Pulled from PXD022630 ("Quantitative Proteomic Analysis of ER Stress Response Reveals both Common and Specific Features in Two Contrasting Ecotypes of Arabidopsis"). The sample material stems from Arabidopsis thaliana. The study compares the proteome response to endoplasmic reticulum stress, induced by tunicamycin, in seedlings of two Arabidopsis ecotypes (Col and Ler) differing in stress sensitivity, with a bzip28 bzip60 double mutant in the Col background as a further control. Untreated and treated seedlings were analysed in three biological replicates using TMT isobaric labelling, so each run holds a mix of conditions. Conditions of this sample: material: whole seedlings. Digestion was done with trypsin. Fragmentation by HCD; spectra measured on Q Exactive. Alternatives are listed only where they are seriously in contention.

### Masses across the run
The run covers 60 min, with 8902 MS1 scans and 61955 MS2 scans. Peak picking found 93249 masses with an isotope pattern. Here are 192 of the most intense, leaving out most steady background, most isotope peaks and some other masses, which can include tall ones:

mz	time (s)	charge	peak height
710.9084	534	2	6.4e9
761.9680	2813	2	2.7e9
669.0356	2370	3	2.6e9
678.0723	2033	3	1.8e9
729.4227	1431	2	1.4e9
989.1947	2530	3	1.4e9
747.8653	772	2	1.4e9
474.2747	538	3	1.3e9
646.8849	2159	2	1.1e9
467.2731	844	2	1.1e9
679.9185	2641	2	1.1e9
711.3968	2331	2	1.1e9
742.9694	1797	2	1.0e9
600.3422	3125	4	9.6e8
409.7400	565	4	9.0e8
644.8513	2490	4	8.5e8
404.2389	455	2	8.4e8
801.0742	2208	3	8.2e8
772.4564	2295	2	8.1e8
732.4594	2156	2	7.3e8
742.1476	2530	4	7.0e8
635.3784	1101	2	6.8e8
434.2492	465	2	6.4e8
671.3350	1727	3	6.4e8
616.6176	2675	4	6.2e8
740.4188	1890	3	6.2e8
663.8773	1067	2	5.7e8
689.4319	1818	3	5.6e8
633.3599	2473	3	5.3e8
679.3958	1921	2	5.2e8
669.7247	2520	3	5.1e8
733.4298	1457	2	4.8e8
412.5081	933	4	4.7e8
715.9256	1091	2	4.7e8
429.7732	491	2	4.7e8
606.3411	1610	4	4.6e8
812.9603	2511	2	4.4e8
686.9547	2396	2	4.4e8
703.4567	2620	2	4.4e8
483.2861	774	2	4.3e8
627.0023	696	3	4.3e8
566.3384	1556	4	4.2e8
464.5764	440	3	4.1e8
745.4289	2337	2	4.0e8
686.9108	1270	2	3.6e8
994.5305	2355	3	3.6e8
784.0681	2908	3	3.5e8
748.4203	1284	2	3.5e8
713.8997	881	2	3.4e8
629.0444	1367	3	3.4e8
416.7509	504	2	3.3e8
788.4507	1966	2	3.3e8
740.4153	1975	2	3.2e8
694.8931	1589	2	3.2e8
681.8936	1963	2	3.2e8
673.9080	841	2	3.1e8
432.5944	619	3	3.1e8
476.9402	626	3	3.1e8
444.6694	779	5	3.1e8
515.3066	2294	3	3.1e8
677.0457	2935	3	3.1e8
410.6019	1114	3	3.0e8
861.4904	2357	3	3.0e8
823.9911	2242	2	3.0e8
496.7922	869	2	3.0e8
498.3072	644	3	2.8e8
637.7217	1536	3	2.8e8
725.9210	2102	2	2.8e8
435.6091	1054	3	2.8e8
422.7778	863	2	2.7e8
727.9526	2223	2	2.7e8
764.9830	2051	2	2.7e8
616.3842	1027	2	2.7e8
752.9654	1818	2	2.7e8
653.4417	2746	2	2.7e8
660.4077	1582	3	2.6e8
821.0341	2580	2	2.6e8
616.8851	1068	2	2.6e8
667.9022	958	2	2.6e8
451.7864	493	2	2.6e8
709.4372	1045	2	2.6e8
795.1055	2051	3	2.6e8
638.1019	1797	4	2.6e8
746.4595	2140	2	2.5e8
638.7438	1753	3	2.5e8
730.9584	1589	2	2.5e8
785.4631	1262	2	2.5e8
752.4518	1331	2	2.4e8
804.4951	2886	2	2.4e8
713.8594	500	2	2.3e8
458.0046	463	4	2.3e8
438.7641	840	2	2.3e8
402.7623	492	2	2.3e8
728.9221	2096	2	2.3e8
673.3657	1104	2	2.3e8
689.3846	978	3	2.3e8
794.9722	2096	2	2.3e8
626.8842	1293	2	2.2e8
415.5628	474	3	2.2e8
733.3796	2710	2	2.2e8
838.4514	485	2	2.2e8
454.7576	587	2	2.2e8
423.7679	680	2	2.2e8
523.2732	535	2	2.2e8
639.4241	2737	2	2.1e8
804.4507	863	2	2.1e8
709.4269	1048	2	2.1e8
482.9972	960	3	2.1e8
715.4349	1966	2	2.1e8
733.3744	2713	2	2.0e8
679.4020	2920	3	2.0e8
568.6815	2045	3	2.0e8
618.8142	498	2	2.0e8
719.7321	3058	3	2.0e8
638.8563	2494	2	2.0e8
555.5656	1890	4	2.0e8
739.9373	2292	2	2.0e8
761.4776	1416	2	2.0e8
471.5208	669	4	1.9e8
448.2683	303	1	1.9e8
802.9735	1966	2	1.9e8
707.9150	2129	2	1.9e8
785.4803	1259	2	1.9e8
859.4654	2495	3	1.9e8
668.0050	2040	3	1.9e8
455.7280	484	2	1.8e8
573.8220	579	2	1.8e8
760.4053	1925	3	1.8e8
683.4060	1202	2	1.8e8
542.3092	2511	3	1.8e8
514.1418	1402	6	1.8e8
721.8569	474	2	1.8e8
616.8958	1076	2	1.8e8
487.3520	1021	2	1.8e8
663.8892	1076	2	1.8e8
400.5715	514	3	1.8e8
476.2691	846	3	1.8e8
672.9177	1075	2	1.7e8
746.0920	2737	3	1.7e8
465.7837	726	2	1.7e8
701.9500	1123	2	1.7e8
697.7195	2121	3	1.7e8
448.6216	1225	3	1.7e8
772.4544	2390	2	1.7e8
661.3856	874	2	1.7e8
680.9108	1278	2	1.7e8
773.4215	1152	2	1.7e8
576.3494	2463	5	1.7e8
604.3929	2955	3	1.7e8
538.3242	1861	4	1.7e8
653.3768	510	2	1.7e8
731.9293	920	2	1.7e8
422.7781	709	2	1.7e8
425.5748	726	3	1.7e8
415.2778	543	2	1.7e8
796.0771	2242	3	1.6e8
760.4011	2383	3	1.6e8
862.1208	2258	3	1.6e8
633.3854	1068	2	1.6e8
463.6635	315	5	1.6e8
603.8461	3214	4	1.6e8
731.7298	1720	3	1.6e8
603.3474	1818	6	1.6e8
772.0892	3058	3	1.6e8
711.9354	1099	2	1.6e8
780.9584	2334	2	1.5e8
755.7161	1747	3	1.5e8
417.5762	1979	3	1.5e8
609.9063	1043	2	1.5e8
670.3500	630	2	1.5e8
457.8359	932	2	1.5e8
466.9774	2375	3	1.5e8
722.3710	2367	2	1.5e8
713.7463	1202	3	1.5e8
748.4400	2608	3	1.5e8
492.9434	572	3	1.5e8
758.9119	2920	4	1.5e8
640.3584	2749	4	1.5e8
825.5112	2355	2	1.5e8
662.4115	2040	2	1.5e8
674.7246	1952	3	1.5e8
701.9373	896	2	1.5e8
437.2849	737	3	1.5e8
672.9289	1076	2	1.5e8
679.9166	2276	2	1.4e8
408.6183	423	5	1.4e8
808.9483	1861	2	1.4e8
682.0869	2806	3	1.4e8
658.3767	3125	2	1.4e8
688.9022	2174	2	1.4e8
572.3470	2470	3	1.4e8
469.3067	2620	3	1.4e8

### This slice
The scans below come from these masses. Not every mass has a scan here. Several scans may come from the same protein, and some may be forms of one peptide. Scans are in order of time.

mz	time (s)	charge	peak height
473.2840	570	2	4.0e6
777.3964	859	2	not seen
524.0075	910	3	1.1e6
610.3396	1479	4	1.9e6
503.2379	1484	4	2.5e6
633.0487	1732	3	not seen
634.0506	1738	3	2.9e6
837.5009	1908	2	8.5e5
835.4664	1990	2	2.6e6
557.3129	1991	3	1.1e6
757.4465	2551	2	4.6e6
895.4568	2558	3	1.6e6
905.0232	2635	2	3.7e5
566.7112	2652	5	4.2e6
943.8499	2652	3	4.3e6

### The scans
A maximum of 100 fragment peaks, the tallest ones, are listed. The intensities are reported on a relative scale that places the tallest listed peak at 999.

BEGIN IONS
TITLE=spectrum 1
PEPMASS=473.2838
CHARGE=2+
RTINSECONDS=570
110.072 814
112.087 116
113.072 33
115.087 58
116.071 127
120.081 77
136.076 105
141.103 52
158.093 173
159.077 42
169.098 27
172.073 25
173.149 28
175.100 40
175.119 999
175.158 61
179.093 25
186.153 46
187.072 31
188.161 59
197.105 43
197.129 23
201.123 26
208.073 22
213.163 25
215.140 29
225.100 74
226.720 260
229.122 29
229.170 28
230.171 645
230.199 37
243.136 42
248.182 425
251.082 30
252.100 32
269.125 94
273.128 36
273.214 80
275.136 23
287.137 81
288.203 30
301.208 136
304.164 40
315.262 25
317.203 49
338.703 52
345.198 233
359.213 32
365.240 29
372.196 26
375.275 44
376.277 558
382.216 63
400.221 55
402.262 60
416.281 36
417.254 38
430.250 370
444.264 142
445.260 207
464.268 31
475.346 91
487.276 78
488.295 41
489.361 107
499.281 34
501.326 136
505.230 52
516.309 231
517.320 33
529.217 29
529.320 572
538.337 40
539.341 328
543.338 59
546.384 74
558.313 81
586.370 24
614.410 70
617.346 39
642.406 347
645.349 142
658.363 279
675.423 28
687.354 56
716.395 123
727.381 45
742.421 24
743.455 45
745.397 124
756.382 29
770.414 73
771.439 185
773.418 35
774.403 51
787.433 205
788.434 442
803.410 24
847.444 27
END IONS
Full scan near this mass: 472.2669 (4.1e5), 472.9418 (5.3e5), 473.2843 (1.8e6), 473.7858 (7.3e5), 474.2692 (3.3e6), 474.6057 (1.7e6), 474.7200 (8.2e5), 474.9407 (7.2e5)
Fragment matches: no ion series assigned
Interpretation: no peptide assigned

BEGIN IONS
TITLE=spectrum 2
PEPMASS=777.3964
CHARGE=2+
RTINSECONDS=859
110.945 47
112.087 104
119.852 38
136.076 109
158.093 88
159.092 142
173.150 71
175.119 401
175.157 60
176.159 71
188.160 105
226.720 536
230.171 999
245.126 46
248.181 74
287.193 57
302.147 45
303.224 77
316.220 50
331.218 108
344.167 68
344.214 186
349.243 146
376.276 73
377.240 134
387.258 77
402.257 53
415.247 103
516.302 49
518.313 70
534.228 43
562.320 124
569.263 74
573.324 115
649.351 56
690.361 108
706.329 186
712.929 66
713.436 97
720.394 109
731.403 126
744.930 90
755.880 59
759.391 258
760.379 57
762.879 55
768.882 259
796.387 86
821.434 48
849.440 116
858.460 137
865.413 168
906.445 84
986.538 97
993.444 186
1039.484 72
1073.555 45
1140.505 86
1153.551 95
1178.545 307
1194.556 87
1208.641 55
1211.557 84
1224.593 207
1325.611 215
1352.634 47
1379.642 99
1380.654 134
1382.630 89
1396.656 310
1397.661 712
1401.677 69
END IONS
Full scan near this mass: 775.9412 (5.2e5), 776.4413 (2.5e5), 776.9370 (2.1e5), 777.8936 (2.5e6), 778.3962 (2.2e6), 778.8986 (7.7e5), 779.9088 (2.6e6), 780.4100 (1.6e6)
Fragment matches: no ion series assigned
Interpretation: no peptide assigned

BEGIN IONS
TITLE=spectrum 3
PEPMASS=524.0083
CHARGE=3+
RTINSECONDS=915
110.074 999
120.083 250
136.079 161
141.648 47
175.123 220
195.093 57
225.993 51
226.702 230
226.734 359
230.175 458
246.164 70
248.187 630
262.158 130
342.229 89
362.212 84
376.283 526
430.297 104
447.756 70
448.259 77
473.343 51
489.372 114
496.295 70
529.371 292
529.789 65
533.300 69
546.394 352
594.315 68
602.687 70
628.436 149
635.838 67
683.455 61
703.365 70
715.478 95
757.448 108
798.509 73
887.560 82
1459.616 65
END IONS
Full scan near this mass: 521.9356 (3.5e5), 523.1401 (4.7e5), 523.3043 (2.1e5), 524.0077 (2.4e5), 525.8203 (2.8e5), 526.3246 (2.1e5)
Fragment matches: 110.074: immonium H, 195.093: int(HG), 230.175: whole tag, 342.229: y4 2+, 376.283: y1, 430.297: b2, 489.372: y2, 529.371: b3, 546.394: y3, 628.436: b4, 683.455: y4, 715.478: b5, 798.509: b6-H2O, 887.560: b7
Interpretation: (+229.16)-TVVVSTAHGLK(+229.16) [firm, 99%]
From: Threonine synthase 1, chloroplastic (TS1, Q9S7B5) (or a close relative)

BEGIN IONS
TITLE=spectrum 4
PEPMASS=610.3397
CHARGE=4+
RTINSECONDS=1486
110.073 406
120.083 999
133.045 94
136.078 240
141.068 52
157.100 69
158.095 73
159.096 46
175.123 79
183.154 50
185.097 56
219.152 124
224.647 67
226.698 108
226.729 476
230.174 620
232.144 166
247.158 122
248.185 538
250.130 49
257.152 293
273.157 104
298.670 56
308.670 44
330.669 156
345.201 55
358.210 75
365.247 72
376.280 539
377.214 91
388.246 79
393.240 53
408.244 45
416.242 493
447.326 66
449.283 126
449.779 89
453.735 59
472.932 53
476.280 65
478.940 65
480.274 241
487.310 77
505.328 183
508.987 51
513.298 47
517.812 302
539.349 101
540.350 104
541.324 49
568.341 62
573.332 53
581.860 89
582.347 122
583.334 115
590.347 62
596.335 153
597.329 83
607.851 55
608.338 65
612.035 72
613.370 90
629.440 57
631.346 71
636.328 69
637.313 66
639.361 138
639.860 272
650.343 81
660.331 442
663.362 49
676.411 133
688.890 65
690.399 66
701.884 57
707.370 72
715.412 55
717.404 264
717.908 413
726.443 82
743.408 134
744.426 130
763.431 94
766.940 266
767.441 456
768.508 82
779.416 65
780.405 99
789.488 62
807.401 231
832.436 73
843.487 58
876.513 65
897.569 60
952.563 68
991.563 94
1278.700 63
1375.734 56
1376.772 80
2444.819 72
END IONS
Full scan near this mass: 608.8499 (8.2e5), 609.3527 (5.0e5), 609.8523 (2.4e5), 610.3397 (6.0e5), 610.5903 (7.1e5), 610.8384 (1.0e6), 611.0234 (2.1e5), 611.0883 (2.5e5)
Fragment matches: 110.073: immonium H, 133.045: immonium C(cam), 136.078: immonium Y, 230.174: whole tag, 376.280: y1, 377.214: b1, 388.246: y7 3+, 476.280: b2, 539.349: y2, 573.332: y7-NH3 2+, 581.860: y7 2+, 608.338: a3, 636.328: b3, 676.411: y3, 707.370: b4, 766.940: y11 2+, 767.441: y11 2+ isotope, 789.488: y4, 952.563: y5
Interpretation: (+229.16)-M(+15.99)VC(+57.02)AQAANANPLYLHYK(+229.16) [firm, 99%]
From: Threonine synthase 1, chloroplastic (TS1, Q9S7B5)

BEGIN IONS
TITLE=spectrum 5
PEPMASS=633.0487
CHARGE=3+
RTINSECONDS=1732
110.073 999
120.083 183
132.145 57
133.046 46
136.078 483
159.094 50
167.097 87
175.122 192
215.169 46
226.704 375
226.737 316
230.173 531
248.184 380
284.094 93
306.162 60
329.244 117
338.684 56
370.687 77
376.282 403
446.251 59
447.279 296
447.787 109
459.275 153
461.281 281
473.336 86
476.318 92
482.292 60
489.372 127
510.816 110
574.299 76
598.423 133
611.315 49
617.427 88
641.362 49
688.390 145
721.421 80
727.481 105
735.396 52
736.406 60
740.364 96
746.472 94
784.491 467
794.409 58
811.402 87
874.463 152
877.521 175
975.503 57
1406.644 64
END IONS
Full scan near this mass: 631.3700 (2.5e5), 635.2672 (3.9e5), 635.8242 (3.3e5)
Fragment matches: 110.073: immonium H, 230.173: whole tag, 329.244: b1, 376.282: y1, 461.281: b7 2+, 489.372: y2, 510.816: b8 2+, 598.423: b4, 617.427: y3, 641.362: y9-H2O 2+, 727.481: b5, 746.472: y4, 784.491: b6, 877.521: y5
Interpretation: (+229.16)-VVGLEGHVMEQLK(+229.16) [firm, 99%]
From: Major latex protein-like (At3g26460, Q9LIM9)

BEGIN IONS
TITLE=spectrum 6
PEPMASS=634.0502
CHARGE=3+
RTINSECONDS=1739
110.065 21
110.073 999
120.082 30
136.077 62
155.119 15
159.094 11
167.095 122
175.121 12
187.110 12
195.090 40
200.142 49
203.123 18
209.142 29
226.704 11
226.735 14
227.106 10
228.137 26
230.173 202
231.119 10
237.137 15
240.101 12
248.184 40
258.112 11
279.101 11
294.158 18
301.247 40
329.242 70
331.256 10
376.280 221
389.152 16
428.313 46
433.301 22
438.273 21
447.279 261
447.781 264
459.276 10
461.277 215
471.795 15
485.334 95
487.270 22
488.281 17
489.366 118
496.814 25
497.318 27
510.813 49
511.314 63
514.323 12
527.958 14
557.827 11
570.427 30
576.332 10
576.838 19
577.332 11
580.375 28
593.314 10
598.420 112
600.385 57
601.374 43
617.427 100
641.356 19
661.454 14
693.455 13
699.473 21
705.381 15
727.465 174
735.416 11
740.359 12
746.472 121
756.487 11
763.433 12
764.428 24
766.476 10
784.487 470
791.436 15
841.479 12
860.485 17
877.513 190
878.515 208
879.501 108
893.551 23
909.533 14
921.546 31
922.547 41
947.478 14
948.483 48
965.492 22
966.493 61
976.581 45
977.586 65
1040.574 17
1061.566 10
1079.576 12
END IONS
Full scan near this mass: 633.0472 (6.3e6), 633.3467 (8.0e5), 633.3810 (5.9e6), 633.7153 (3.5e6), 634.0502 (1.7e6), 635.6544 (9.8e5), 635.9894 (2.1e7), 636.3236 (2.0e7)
Fragment matches: 110.073: immonium H, 167.095: int(GH-CO), 195.090: int(GH), 203.123: int(VM-CO), 209.142: int(HV-CO), 230.173: whole tag, 231.119: int(VM), 237.137: int(HV), 240.101: int(EQ-H2O), 258.112: int(EQ), 294.158: int(GHV), 301.247: a1, 329.242: b1, 376.280: y1, 389.152: int(MEQ), 428.313: b2, 461.277: b7 2+, 485.334: b3, 489.366: y2, 510.813: b8 2+, 511.314: b8 2+ isotope, 570.427: a4, 576.332: b9 2+, 576.838: b9 2+ isotope, 577.332: b9 2+ 2nd isotope, 598.420: b4, 617.427: y3, 641.356: y9-H2O 2+, 699.473: a5, 727.465: b5, 735.416: y11 2+, 746.472: y4, 756.487: a6, 766.476: b6-H2O, 784.487: b6, 860.485: y5-NH3, 877.513: y5, 878.515: y5 isotope, 893.551: a7, 921.546: b7, 922.547: b7 isotope, 976.581: y6, 977.586: y6 isotope
Interpretation: (+229.16)-VVGLEGHVMEQLK(+229.16) isolated at M+3 [firm, 99%]
From: Major latex protein-like (At3g26460, Q9LIM9)

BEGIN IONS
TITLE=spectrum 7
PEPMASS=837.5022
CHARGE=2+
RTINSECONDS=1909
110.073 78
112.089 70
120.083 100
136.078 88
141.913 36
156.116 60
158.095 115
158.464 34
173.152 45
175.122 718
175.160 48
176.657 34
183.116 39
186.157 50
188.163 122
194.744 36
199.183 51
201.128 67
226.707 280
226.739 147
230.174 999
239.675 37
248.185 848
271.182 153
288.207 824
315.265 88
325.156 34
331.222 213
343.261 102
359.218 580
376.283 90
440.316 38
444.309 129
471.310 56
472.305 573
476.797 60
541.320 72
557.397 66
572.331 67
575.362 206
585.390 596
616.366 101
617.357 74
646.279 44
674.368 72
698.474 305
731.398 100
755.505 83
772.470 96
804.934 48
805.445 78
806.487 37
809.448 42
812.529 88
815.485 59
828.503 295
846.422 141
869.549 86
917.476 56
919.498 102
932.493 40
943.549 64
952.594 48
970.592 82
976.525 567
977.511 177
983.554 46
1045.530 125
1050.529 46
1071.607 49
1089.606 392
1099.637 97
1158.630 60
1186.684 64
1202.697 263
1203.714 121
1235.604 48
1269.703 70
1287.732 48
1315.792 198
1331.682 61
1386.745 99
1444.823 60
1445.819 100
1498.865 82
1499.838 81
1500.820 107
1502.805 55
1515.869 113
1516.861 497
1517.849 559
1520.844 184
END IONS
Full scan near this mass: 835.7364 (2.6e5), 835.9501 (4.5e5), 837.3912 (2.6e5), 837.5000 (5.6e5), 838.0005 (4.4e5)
Fragment matches: 112.089: immonium R-NH3, 158.095: y1-NH3, 175.122: y1, 183.116: int(TV-H2O), 201.128: int(TV), 230.174: whole tag, 271.182: y2-NH3, 288.207: y2, 331.222: a1, 359.218: b1, 444.309: a2, 472.305: b2, 557.397: a3, 575.362: y5, 585.390: b3, 698.474: b4, 755.505: b5, 805.445: y7, 812.529: b6, 828.503: precursor-H2O 2+, 869.549: b7, 919.498: y9, 952.594: b8-H2O, 970.592: b8, 976.525: y10, 1071.607: y11-H2O, 1089.606: y11, 1099.637: b9, 1186.684: b10, 1202.697: y12, 1203.714: y12 isotope, 1269.703: b11-H2O, 1287.732: b11, 1315.792: y13
Interpretation: (+229.16)-ELLLGGGTESTVLR [firm, 99%]
From: Sec20 C-terminal domain-containing protein (Q9LK13)

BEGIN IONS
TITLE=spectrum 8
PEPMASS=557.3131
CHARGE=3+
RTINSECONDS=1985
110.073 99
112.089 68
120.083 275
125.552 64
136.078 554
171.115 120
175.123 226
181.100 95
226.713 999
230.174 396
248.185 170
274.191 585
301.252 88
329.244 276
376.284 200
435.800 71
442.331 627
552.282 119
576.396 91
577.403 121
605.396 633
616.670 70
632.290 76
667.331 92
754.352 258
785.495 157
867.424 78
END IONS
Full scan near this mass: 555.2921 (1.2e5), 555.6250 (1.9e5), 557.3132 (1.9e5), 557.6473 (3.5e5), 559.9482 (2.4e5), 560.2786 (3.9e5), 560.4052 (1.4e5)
Fragment matches: 112.089: immonium R-NH3, 136.078: immonium Y, 175.123: y1, 230.174: whole tag, 274.191: y2, 301.252: a1, 329.244: b1, 442.331: b2, 552.282: y4, 577.403: a3, 605.396: b3, 667.331: y5, 754.352: y6, 785.495: b5-H2O, 867.424: y7
Interpretation: (+229.16)-VLYPTLSDYDVR [firm, 99%]
From: Casein kinase II subunit alpha-4, chloroplastic (CKA4, O64816)

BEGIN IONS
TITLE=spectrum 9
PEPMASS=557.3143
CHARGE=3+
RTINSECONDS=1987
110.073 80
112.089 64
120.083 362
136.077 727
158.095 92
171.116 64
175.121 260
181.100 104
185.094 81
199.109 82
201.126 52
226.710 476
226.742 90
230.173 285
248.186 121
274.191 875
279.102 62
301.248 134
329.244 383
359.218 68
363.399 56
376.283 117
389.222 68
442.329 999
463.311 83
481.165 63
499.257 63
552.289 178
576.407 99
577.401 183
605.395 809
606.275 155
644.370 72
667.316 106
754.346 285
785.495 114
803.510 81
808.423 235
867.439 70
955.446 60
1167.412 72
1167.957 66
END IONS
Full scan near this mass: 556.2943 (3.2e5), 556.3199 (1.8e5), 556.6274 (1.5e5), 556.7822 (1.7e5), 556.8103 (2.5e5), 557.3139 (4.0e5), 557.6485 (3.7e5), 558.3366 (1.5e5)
The same precursor as scan 8 and at about the same time. Recurring here: that scan's b2, b3, y1, y2, y4, y5, y6 and y7.
Fragment matches: 112.089: immonium R-NH3, 136.077: immonium Y, 158.095: y1-NH3, 171.116: int(PT-CO), 175.121: y1, 181.100: int(PT-H2O), 199.109: int(PT), 201.126: int(LS), 230.173: whole tag, 274.191: y2, 279.102: int(DY), 301.248: a1, 329.244: b1, 389.222: y3, 442.329: b2, 481.165: int(SDYD), 552.289: y4, 577.401: a3, 605.395: b3, 667.316: y5, 754.346: y6, 785.495: b5-H2O, 803.510: b5, 867.439: y7
Interpretation: (+229.16)-VLYPTLSDYDVR [firm, 99%]
From: Casein kinase II subunit alpha-4, chloroplastic (CKA4, O64816)

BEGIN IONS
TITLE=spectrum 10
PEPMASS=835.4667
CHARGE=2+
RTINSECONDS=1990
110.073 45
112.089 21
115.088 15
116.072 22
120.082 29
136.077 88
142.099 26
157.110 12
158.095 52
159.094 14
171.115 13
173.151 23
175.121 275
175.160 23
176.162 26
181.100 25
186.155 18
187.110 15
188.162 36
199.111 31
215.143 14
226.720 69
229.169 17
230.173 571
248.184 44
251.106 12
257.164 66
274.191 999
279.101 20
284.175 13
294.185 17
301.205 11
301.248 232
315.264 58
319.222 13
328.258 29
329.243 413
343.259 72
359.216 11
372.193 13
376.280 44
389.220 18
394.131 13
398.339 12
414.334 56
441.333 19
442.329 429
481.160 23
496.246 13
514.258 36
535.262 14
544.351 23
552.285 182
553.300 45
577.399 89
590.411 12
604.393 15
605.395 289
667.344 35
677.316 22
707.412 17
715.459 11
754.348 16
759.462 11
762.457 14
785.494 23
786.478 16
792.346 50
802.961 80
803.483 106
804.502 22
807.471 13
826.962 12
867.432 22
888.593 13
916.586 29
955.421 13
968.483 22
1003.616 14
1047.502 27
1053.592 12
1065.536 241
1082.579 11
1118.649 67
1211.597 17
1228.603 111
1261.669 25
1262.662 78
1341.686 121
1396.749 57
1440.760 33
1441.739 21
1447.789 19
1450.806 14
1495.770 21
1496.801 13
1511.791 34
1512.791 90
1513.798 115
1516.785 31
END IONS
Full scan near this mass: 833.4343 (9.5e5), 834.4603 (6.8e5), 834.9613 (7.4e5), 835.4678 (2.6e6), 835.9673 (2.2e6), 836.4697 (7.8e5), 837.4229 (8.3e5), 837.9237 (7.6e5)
The same neutral mass as scan 8, at another charge and at about the same time. Recurring here: that scan's b1, b2, b3, y1, y2, y4, y6 and y7.
Fragment matches: 112.089: immonium R-NH3, 136.077: immonium Y, 157.110: y1-H2O, 158.095: y1-NH3, 171.115: int(PT-CO), 175.121: y1, 181.100: int(PT-H2O), 199.111: int(PT), 215.143: int(TL), 230.173: whole tag, 251.106: int(DY-CO), 257.164: y2-NH3, 274.191: y2, 279.101: int(DY), 301.248: a1, 329.243: b1, 372.193: y3-NH3, 389.220: y3, 394.131: int(DYD), 414.334: a2, 442.329: b2, 481.160: int(SDYD), 514.258: int(PTLSD), 535.262: y4-NH3, 552.285: y4, 577.399: a3, 605.395: b3, 677.316: int(PTLSDY), 754.348: y6, 785.494: b5-H2O, 867.432: y7, 888.593: a6, 916.586: b6, 968.483: y8, 1003.616: b7, 1065.536: y9, 1118.649: b8, 1228.603: y10, 1341.686: y11, 1396.749: b10
Interpretation: (+229.16)-VLYPTLSDYDVR [firm, 99%]
From: Casein kinase II subunit alpha-4, chloroplastic (CKA4, O64816)

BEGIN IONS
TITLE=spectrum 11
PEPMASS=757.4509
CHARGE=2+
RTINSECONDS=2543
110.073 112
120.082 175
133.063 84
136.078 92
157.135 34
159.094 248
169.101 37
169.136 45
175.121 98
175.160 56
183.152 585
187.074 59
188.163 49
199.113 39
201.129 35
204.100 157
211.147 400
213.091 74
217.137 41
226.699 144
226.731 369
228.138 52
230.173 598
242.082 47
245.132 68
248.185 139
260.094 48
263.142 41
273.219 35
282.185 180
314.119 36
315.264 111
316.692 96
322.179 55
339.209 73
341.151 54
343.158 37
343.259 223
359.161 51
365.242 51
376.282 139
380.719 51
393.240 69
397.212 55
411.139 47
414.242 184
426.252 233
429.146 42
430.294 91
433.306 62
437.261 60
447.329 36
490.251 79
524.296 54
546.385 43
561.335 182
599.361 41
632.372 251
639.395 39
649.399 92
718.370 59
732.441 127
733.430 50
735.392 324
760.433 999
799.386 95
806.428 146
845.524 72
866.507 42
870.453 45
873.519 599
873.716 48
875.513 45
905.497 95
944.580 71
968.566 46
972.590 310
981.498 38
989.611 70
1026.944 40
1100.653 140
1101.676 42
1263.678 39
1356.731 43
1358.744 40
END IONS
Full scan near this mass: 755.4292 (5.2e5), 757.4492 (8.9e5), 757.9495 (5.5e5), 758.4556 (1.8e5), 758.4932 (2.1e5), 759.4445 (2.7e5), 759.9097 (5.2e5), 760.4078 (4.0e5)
Fragment matches: 133.063: y1, 187.074: y2-NH3, 204.100: y2, 230.173: whole tag, 282.185: int(PIA), 315.264: a1, 339.209: int(QPI), 343.259: b1, 397.212: y4-NH3, 414.242: y4, 430.294: b2, 561.335: b3, 632.372: b4, 732.441: a5, 760.433: b5, 845.524: a6, 873.519: b6, 944.580: a7, 972.590: b7, 1100.653: b8
Interpretation: (+229.16)-ISMAQLVQPIAN [firm, 99%]
From: Threonine synthase 1, chloroplastic (TS1, Q9S7B5) (or a close relative)

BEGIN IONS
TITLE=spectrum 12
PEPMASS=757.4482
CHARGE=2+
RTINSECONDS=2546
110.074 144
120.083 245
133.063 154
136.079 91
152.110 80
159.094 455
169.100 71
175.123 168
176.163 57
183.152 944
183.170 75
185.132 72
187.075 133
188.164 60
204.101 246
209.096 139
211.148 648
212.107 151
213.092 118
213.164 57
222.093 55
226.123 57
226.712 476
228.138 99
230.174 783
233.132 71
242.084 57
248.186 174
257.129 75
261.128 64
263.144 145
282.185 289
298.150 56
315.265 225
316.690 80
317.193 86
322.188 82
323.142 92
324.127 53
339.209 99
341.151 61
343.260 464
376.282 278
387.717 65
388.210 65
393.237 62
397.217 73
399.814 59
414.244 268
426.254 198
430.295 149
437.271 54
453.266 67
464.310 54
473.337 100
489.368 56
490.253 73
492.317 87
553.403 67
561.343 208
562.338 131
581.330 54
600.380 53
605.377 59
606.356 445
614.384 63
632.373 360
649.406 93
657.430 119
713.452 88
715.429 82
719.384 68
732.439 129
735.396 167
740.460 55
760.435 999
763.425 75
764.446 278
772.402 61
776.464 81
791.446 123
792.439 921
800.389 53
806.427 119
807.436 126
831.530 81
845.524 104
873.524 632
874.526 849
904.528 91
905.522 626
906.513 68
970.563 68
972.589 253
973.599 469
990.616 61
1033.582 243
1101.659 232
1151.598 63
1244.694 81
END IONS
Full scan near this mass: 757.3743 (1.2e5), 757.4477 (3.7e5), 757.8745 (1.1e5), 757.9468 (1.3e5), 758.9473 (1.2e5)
The same precursor as scan 11 and at about the same time. Shared peaks include that scan's b3, b4, b5, b6, b7, y1, y2 and y4.
Fragment matches: 133.063: y1, 187.075: y2-NH3, 204.101: y2, 230.174: whole tag, 282.185: int(PIA), 315.265: a1, 317.193: y3, 339.209: int(QPI), 343.260: b1, 397.217: y4-NH3, 414.244: y4, 430.295: b2, 561.343: b3, 562.338: b3 isotope, 632.373: b4, 732.439: a5, 760.435: b5, 845.524: a6, 873.524: b6, 972.589: b7
Interpretation: (+229.16)-ISMAQLVQPIAN [firm, 99%]
From: Threonine synthase 1, chloroplastic (TS1, Q9S7B5) (or a close relative)

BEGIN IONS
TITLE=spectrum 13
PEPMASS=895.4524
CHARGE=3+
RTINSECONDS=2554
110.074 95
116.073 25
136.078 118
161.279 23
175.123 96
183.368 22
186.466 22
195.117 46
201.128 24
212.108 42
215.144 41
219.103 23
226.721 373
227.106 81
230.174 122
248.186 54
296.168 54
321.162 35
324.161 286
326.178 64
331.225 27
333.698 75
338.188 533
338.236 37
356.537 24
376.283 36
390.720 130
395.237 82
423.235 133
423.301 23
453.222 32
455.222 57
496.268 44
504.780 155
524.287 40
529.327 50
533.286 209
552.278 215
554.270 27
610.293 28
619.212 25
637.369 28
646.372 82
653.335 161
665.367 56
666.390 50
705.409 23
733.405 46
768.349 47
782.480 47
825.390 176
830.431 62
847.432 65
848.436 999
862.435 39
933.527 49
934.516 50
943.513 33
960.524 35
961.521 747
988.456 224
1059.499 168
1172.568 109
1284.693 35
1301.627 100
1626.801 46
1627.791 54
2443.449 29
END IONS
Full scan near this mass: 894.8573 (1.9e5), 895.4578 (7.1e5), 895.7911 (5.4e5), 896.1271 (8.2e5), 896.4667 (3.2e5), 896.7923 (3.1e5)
Fragment matches: 136.078: immonium Y, 175.123: y1, 195.117: int(PP), 201.128: int(LS), 227.106: int(PE), 230.174: whole tag, 321.162: y2-NH3, 324.161: int(PPE), 326.178: int(DLP), 331.225: b1, 338.188: y2, 423.235: int(DLPP), 453.222: y3, 455.222: int(PEVE), 533.286: b3, 552.278: int(PPEVE), 554.270: y4, 646.372: b4, 653.335: y5, 665.367: int(PPEVEL), 705.409: a5, 733.405: b5, 825.390: y7, 830.431: b6-H2O, 848.436: b6, 862.435: y15 2+, 933.527: a7, 934.516: a7 isotope, 943.513: b7-H2O, 961.521: b7, 988.456: y8, 1059.499: y9, 1172.568: y10, 1284.693: b10, 1301.627: y11, 1626.801: y14, 1627.791: y14 isotope
Interpretation: (+229.16)-TSDLSDLPPEVELAYGDVTDYR [firm, 99%]
From: RNA helicase (AXX17_At4g38160, A0A178US90)

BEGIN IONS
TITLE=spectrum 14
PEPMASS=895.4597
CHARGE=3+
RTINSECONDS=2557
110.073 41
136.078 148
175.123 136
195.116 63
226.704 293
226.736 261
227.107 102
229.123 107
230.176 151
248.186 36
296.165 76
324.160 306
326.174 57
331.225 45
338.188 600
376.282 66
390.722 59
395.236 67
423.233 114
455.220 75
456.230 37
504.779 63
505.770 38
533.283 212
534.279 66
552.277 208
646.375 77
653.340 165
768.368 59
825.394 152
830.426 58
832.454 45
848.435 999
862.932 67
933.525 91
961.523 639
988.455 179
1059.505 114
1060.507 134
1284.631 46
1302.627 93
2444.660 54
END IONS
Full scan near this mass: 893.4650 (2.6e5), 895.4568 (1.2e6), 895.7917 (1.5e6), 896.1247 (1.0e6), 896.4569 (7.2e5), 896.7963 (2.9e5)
Same precursor as scan 13 and at about the same time. Shared peaks include that scan's b6, b7, y1, y2, y5, y7, y8 and y9.
Fragment matches: 136.078: immonium Y, 175.123: y1, 195.116: int(PP), 227.107: int(PE), 229.123: int(DL), 230.176: whole tag, 324.160: int(PPE), 326.174: int(DLP), 331.225: b1, 338.188: y2, 423.233: int(DLPP), 455.220: int(PEVE), 456.230: int(PEVE) isotope, 533.283: b3, 534.279: b3 isotope, 552.277: int(PPEVE), 646.375: b4, 653.340: y5, 768.368: y6, 825.394: y7, 830.426: b6-H2O, 848.435: b6, 933.525: a7, 961.523: b7, 988.455: y8, 1059.505: y9, 1060.507: y9 isotope
Interpretation: (+229.16)-TSDLSDLPPEVELAYGDVTDYR [firm, 99%]
From: RNA helicase (AXX17_At4g38160, A0A178US90)

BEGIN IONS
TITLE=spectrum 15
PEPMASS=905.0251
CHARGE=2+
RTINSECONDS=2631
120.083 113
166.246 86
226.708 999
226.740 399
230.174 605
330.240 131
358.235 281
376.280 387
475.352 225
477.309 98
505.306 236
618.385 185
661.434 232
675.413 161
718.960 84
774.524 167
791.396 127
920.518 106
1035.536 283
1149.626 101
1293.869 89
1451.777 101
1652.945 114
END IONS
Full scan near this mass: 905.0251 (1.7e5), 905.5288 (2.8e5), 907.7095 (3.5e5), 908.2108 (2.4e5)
Fragment matches: 120.083: immonium F, 230.174: whole tag, 330.240: a1, 358.235: b1, 376.280: y1, 475.352: y2, 477.309: a2, 505.306: b2, 618.385: b3, 661.434: y3, 675.413: b4, 774.524: y4, 920.518: b6, 1035.536: b7
Interpretation: (+229.16)-QFLGMNDLWVK(+229.16) [firm, 99%]
From: Threonine synthase 1, chloroplastic (TS1, Q9S7B5)

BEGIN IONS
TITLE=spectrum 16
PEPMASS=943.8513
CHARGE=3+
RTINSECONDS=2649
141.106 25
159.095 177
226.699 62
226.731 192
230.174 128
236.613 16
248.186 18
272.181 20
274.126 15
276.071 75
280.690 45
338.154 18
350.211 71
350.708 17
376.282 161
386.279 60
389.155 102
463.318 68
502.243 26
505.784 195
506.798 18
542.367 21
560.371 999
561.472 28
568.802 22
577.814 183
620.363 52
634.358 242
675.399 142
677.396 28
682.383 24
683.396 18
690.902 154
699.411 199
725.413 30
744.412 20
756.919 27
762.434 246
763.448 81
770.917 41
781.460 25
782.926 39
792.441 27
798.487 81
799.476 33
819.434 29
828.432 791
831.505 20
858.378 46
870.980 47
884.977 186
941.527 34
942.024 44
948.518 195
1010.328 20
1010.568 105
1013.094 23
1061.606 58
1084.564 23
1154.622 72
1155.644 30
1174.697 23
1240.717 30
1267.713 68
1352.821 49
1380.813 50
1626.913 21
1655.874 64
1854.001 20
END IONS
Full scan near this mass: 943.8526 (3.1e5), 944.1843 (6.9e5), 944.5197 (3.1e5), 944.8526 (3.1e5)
Fragment matches: 159.095: immonium W, 230.174: whole tag, 272.181: y3-NH3 2+, 274.126: int(LC(+57.02)), 276.071: int(C(+57.02)D), 280.690: y3 2+, 350.211: b4 2+, 350.708: b4 2+ isotope, 376.282: y1, 386.279: b1, 389.155: int(LC(+57.02)D), 463.318: y2, 502.243: int(LLC(+57.02)D), 505.784: b7 2+, 542.367: y3-H2O, 560.371: y3, 568.802: b9-H2O 2+, 577.814: b9 2+, 634.358: b10 2+, 675.399: y4, 682.383: b4-NH3, 683.396: b4-NH3 isotope, 690.902: b11 2+, 699.411: b4, 762.434: y5, 763.448: y5 isotope, 770.917: b12 2+, 781.460: b5-NH3, 798.487: b5, 819.434: b13-H2O 2+, 828.432: b13 2+, 884.977: b14 2+, 941.527: b15 2+, 942.024: b15 2+ isotope, 948.518: y6, 1010.568: b7, 1061.606: y7, 1154.622: b9, 1155.644: b9 isotope, 1174.697: y8, 1267.713: b10, 1380.813: b11, 1655.874: b13
Interpretation: (+229.16)-RPTDVPDSGLLC(+57.02)DLLWSDPSK(+229.16) [firm, 99%]
From: Serine/threonine-protein phosphatase PP1 isozyme 2 (TOPP2, P48482)

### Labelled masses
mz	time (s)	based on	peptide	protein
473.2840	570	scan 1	no label	-
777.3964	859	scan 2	no label	-
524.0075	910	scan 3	(+229.16)-TVVVSTAHGLK(+229.16)	TS1 (or a close relative)
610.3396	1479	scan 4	(+229.16)-M(+15.99)VC(+57.02)AQAANANPLYLHYK(+229.16)	TS1
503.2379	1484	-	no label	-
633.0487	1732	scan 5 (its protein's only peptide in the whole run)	(+229.16)-VVGLEGHVMEQLK(+229.16)	Major latex protein-like (Q9LIM9) (rests on one peptide)
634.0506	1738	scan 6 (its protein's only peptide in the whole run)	(+229.16)-VVGLEGHVMEQLK(+229.16) isolated at M+3	Major latex protein-like (Q9LIM9) (rests on one peptide)
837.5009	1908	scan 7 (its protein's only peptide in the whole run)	(+229.16)-ELLLGGGTESTVLR	Sec20 C-terminal domain-containing protein (Q9LK13) (rests on one peptide)
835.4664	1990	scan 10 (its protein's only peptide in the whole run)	(+229.16)-VLYPTLSDYDVR	CKA4 (rests on one peptide)
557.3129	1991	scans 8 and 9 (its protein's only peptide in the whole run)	(+229.16)-VLYPTLSDYDVR	CKA4 (rests on one peptide)
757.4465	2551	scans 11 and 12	(+229.16)-ISMAQLVQPIAN	TS1 (or a close relative)
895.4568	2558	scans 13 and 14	(+229.16)-TSDLSDLPPEVELAYGDVTDYR	RNA helicase (A0A178US90)
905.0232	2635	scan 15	(+229.16)-QFLGMNDLWVK(+229.16)	TS1
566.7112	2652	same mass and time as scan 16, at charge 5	(+229.16)-RPTDVPDSGLLC(+57.02)DLLWSDPSK(+229.16)	TOPP2
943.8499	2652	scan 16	(+229.16)-RPTDVPDSGLLC(+57.02)DLLWSDPSK(+229.16)	TOPP2

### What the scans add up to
- Scans 3, 4, 11, 12 and 15: 4 peptides of Threonine synthase 1, chloroplastic (TS1, Q9S7B5). These scans cover residues 182-192, 259-270, 362-378 and 467-477 of its 526 residues. 2 of the peptides could also come from a close relative.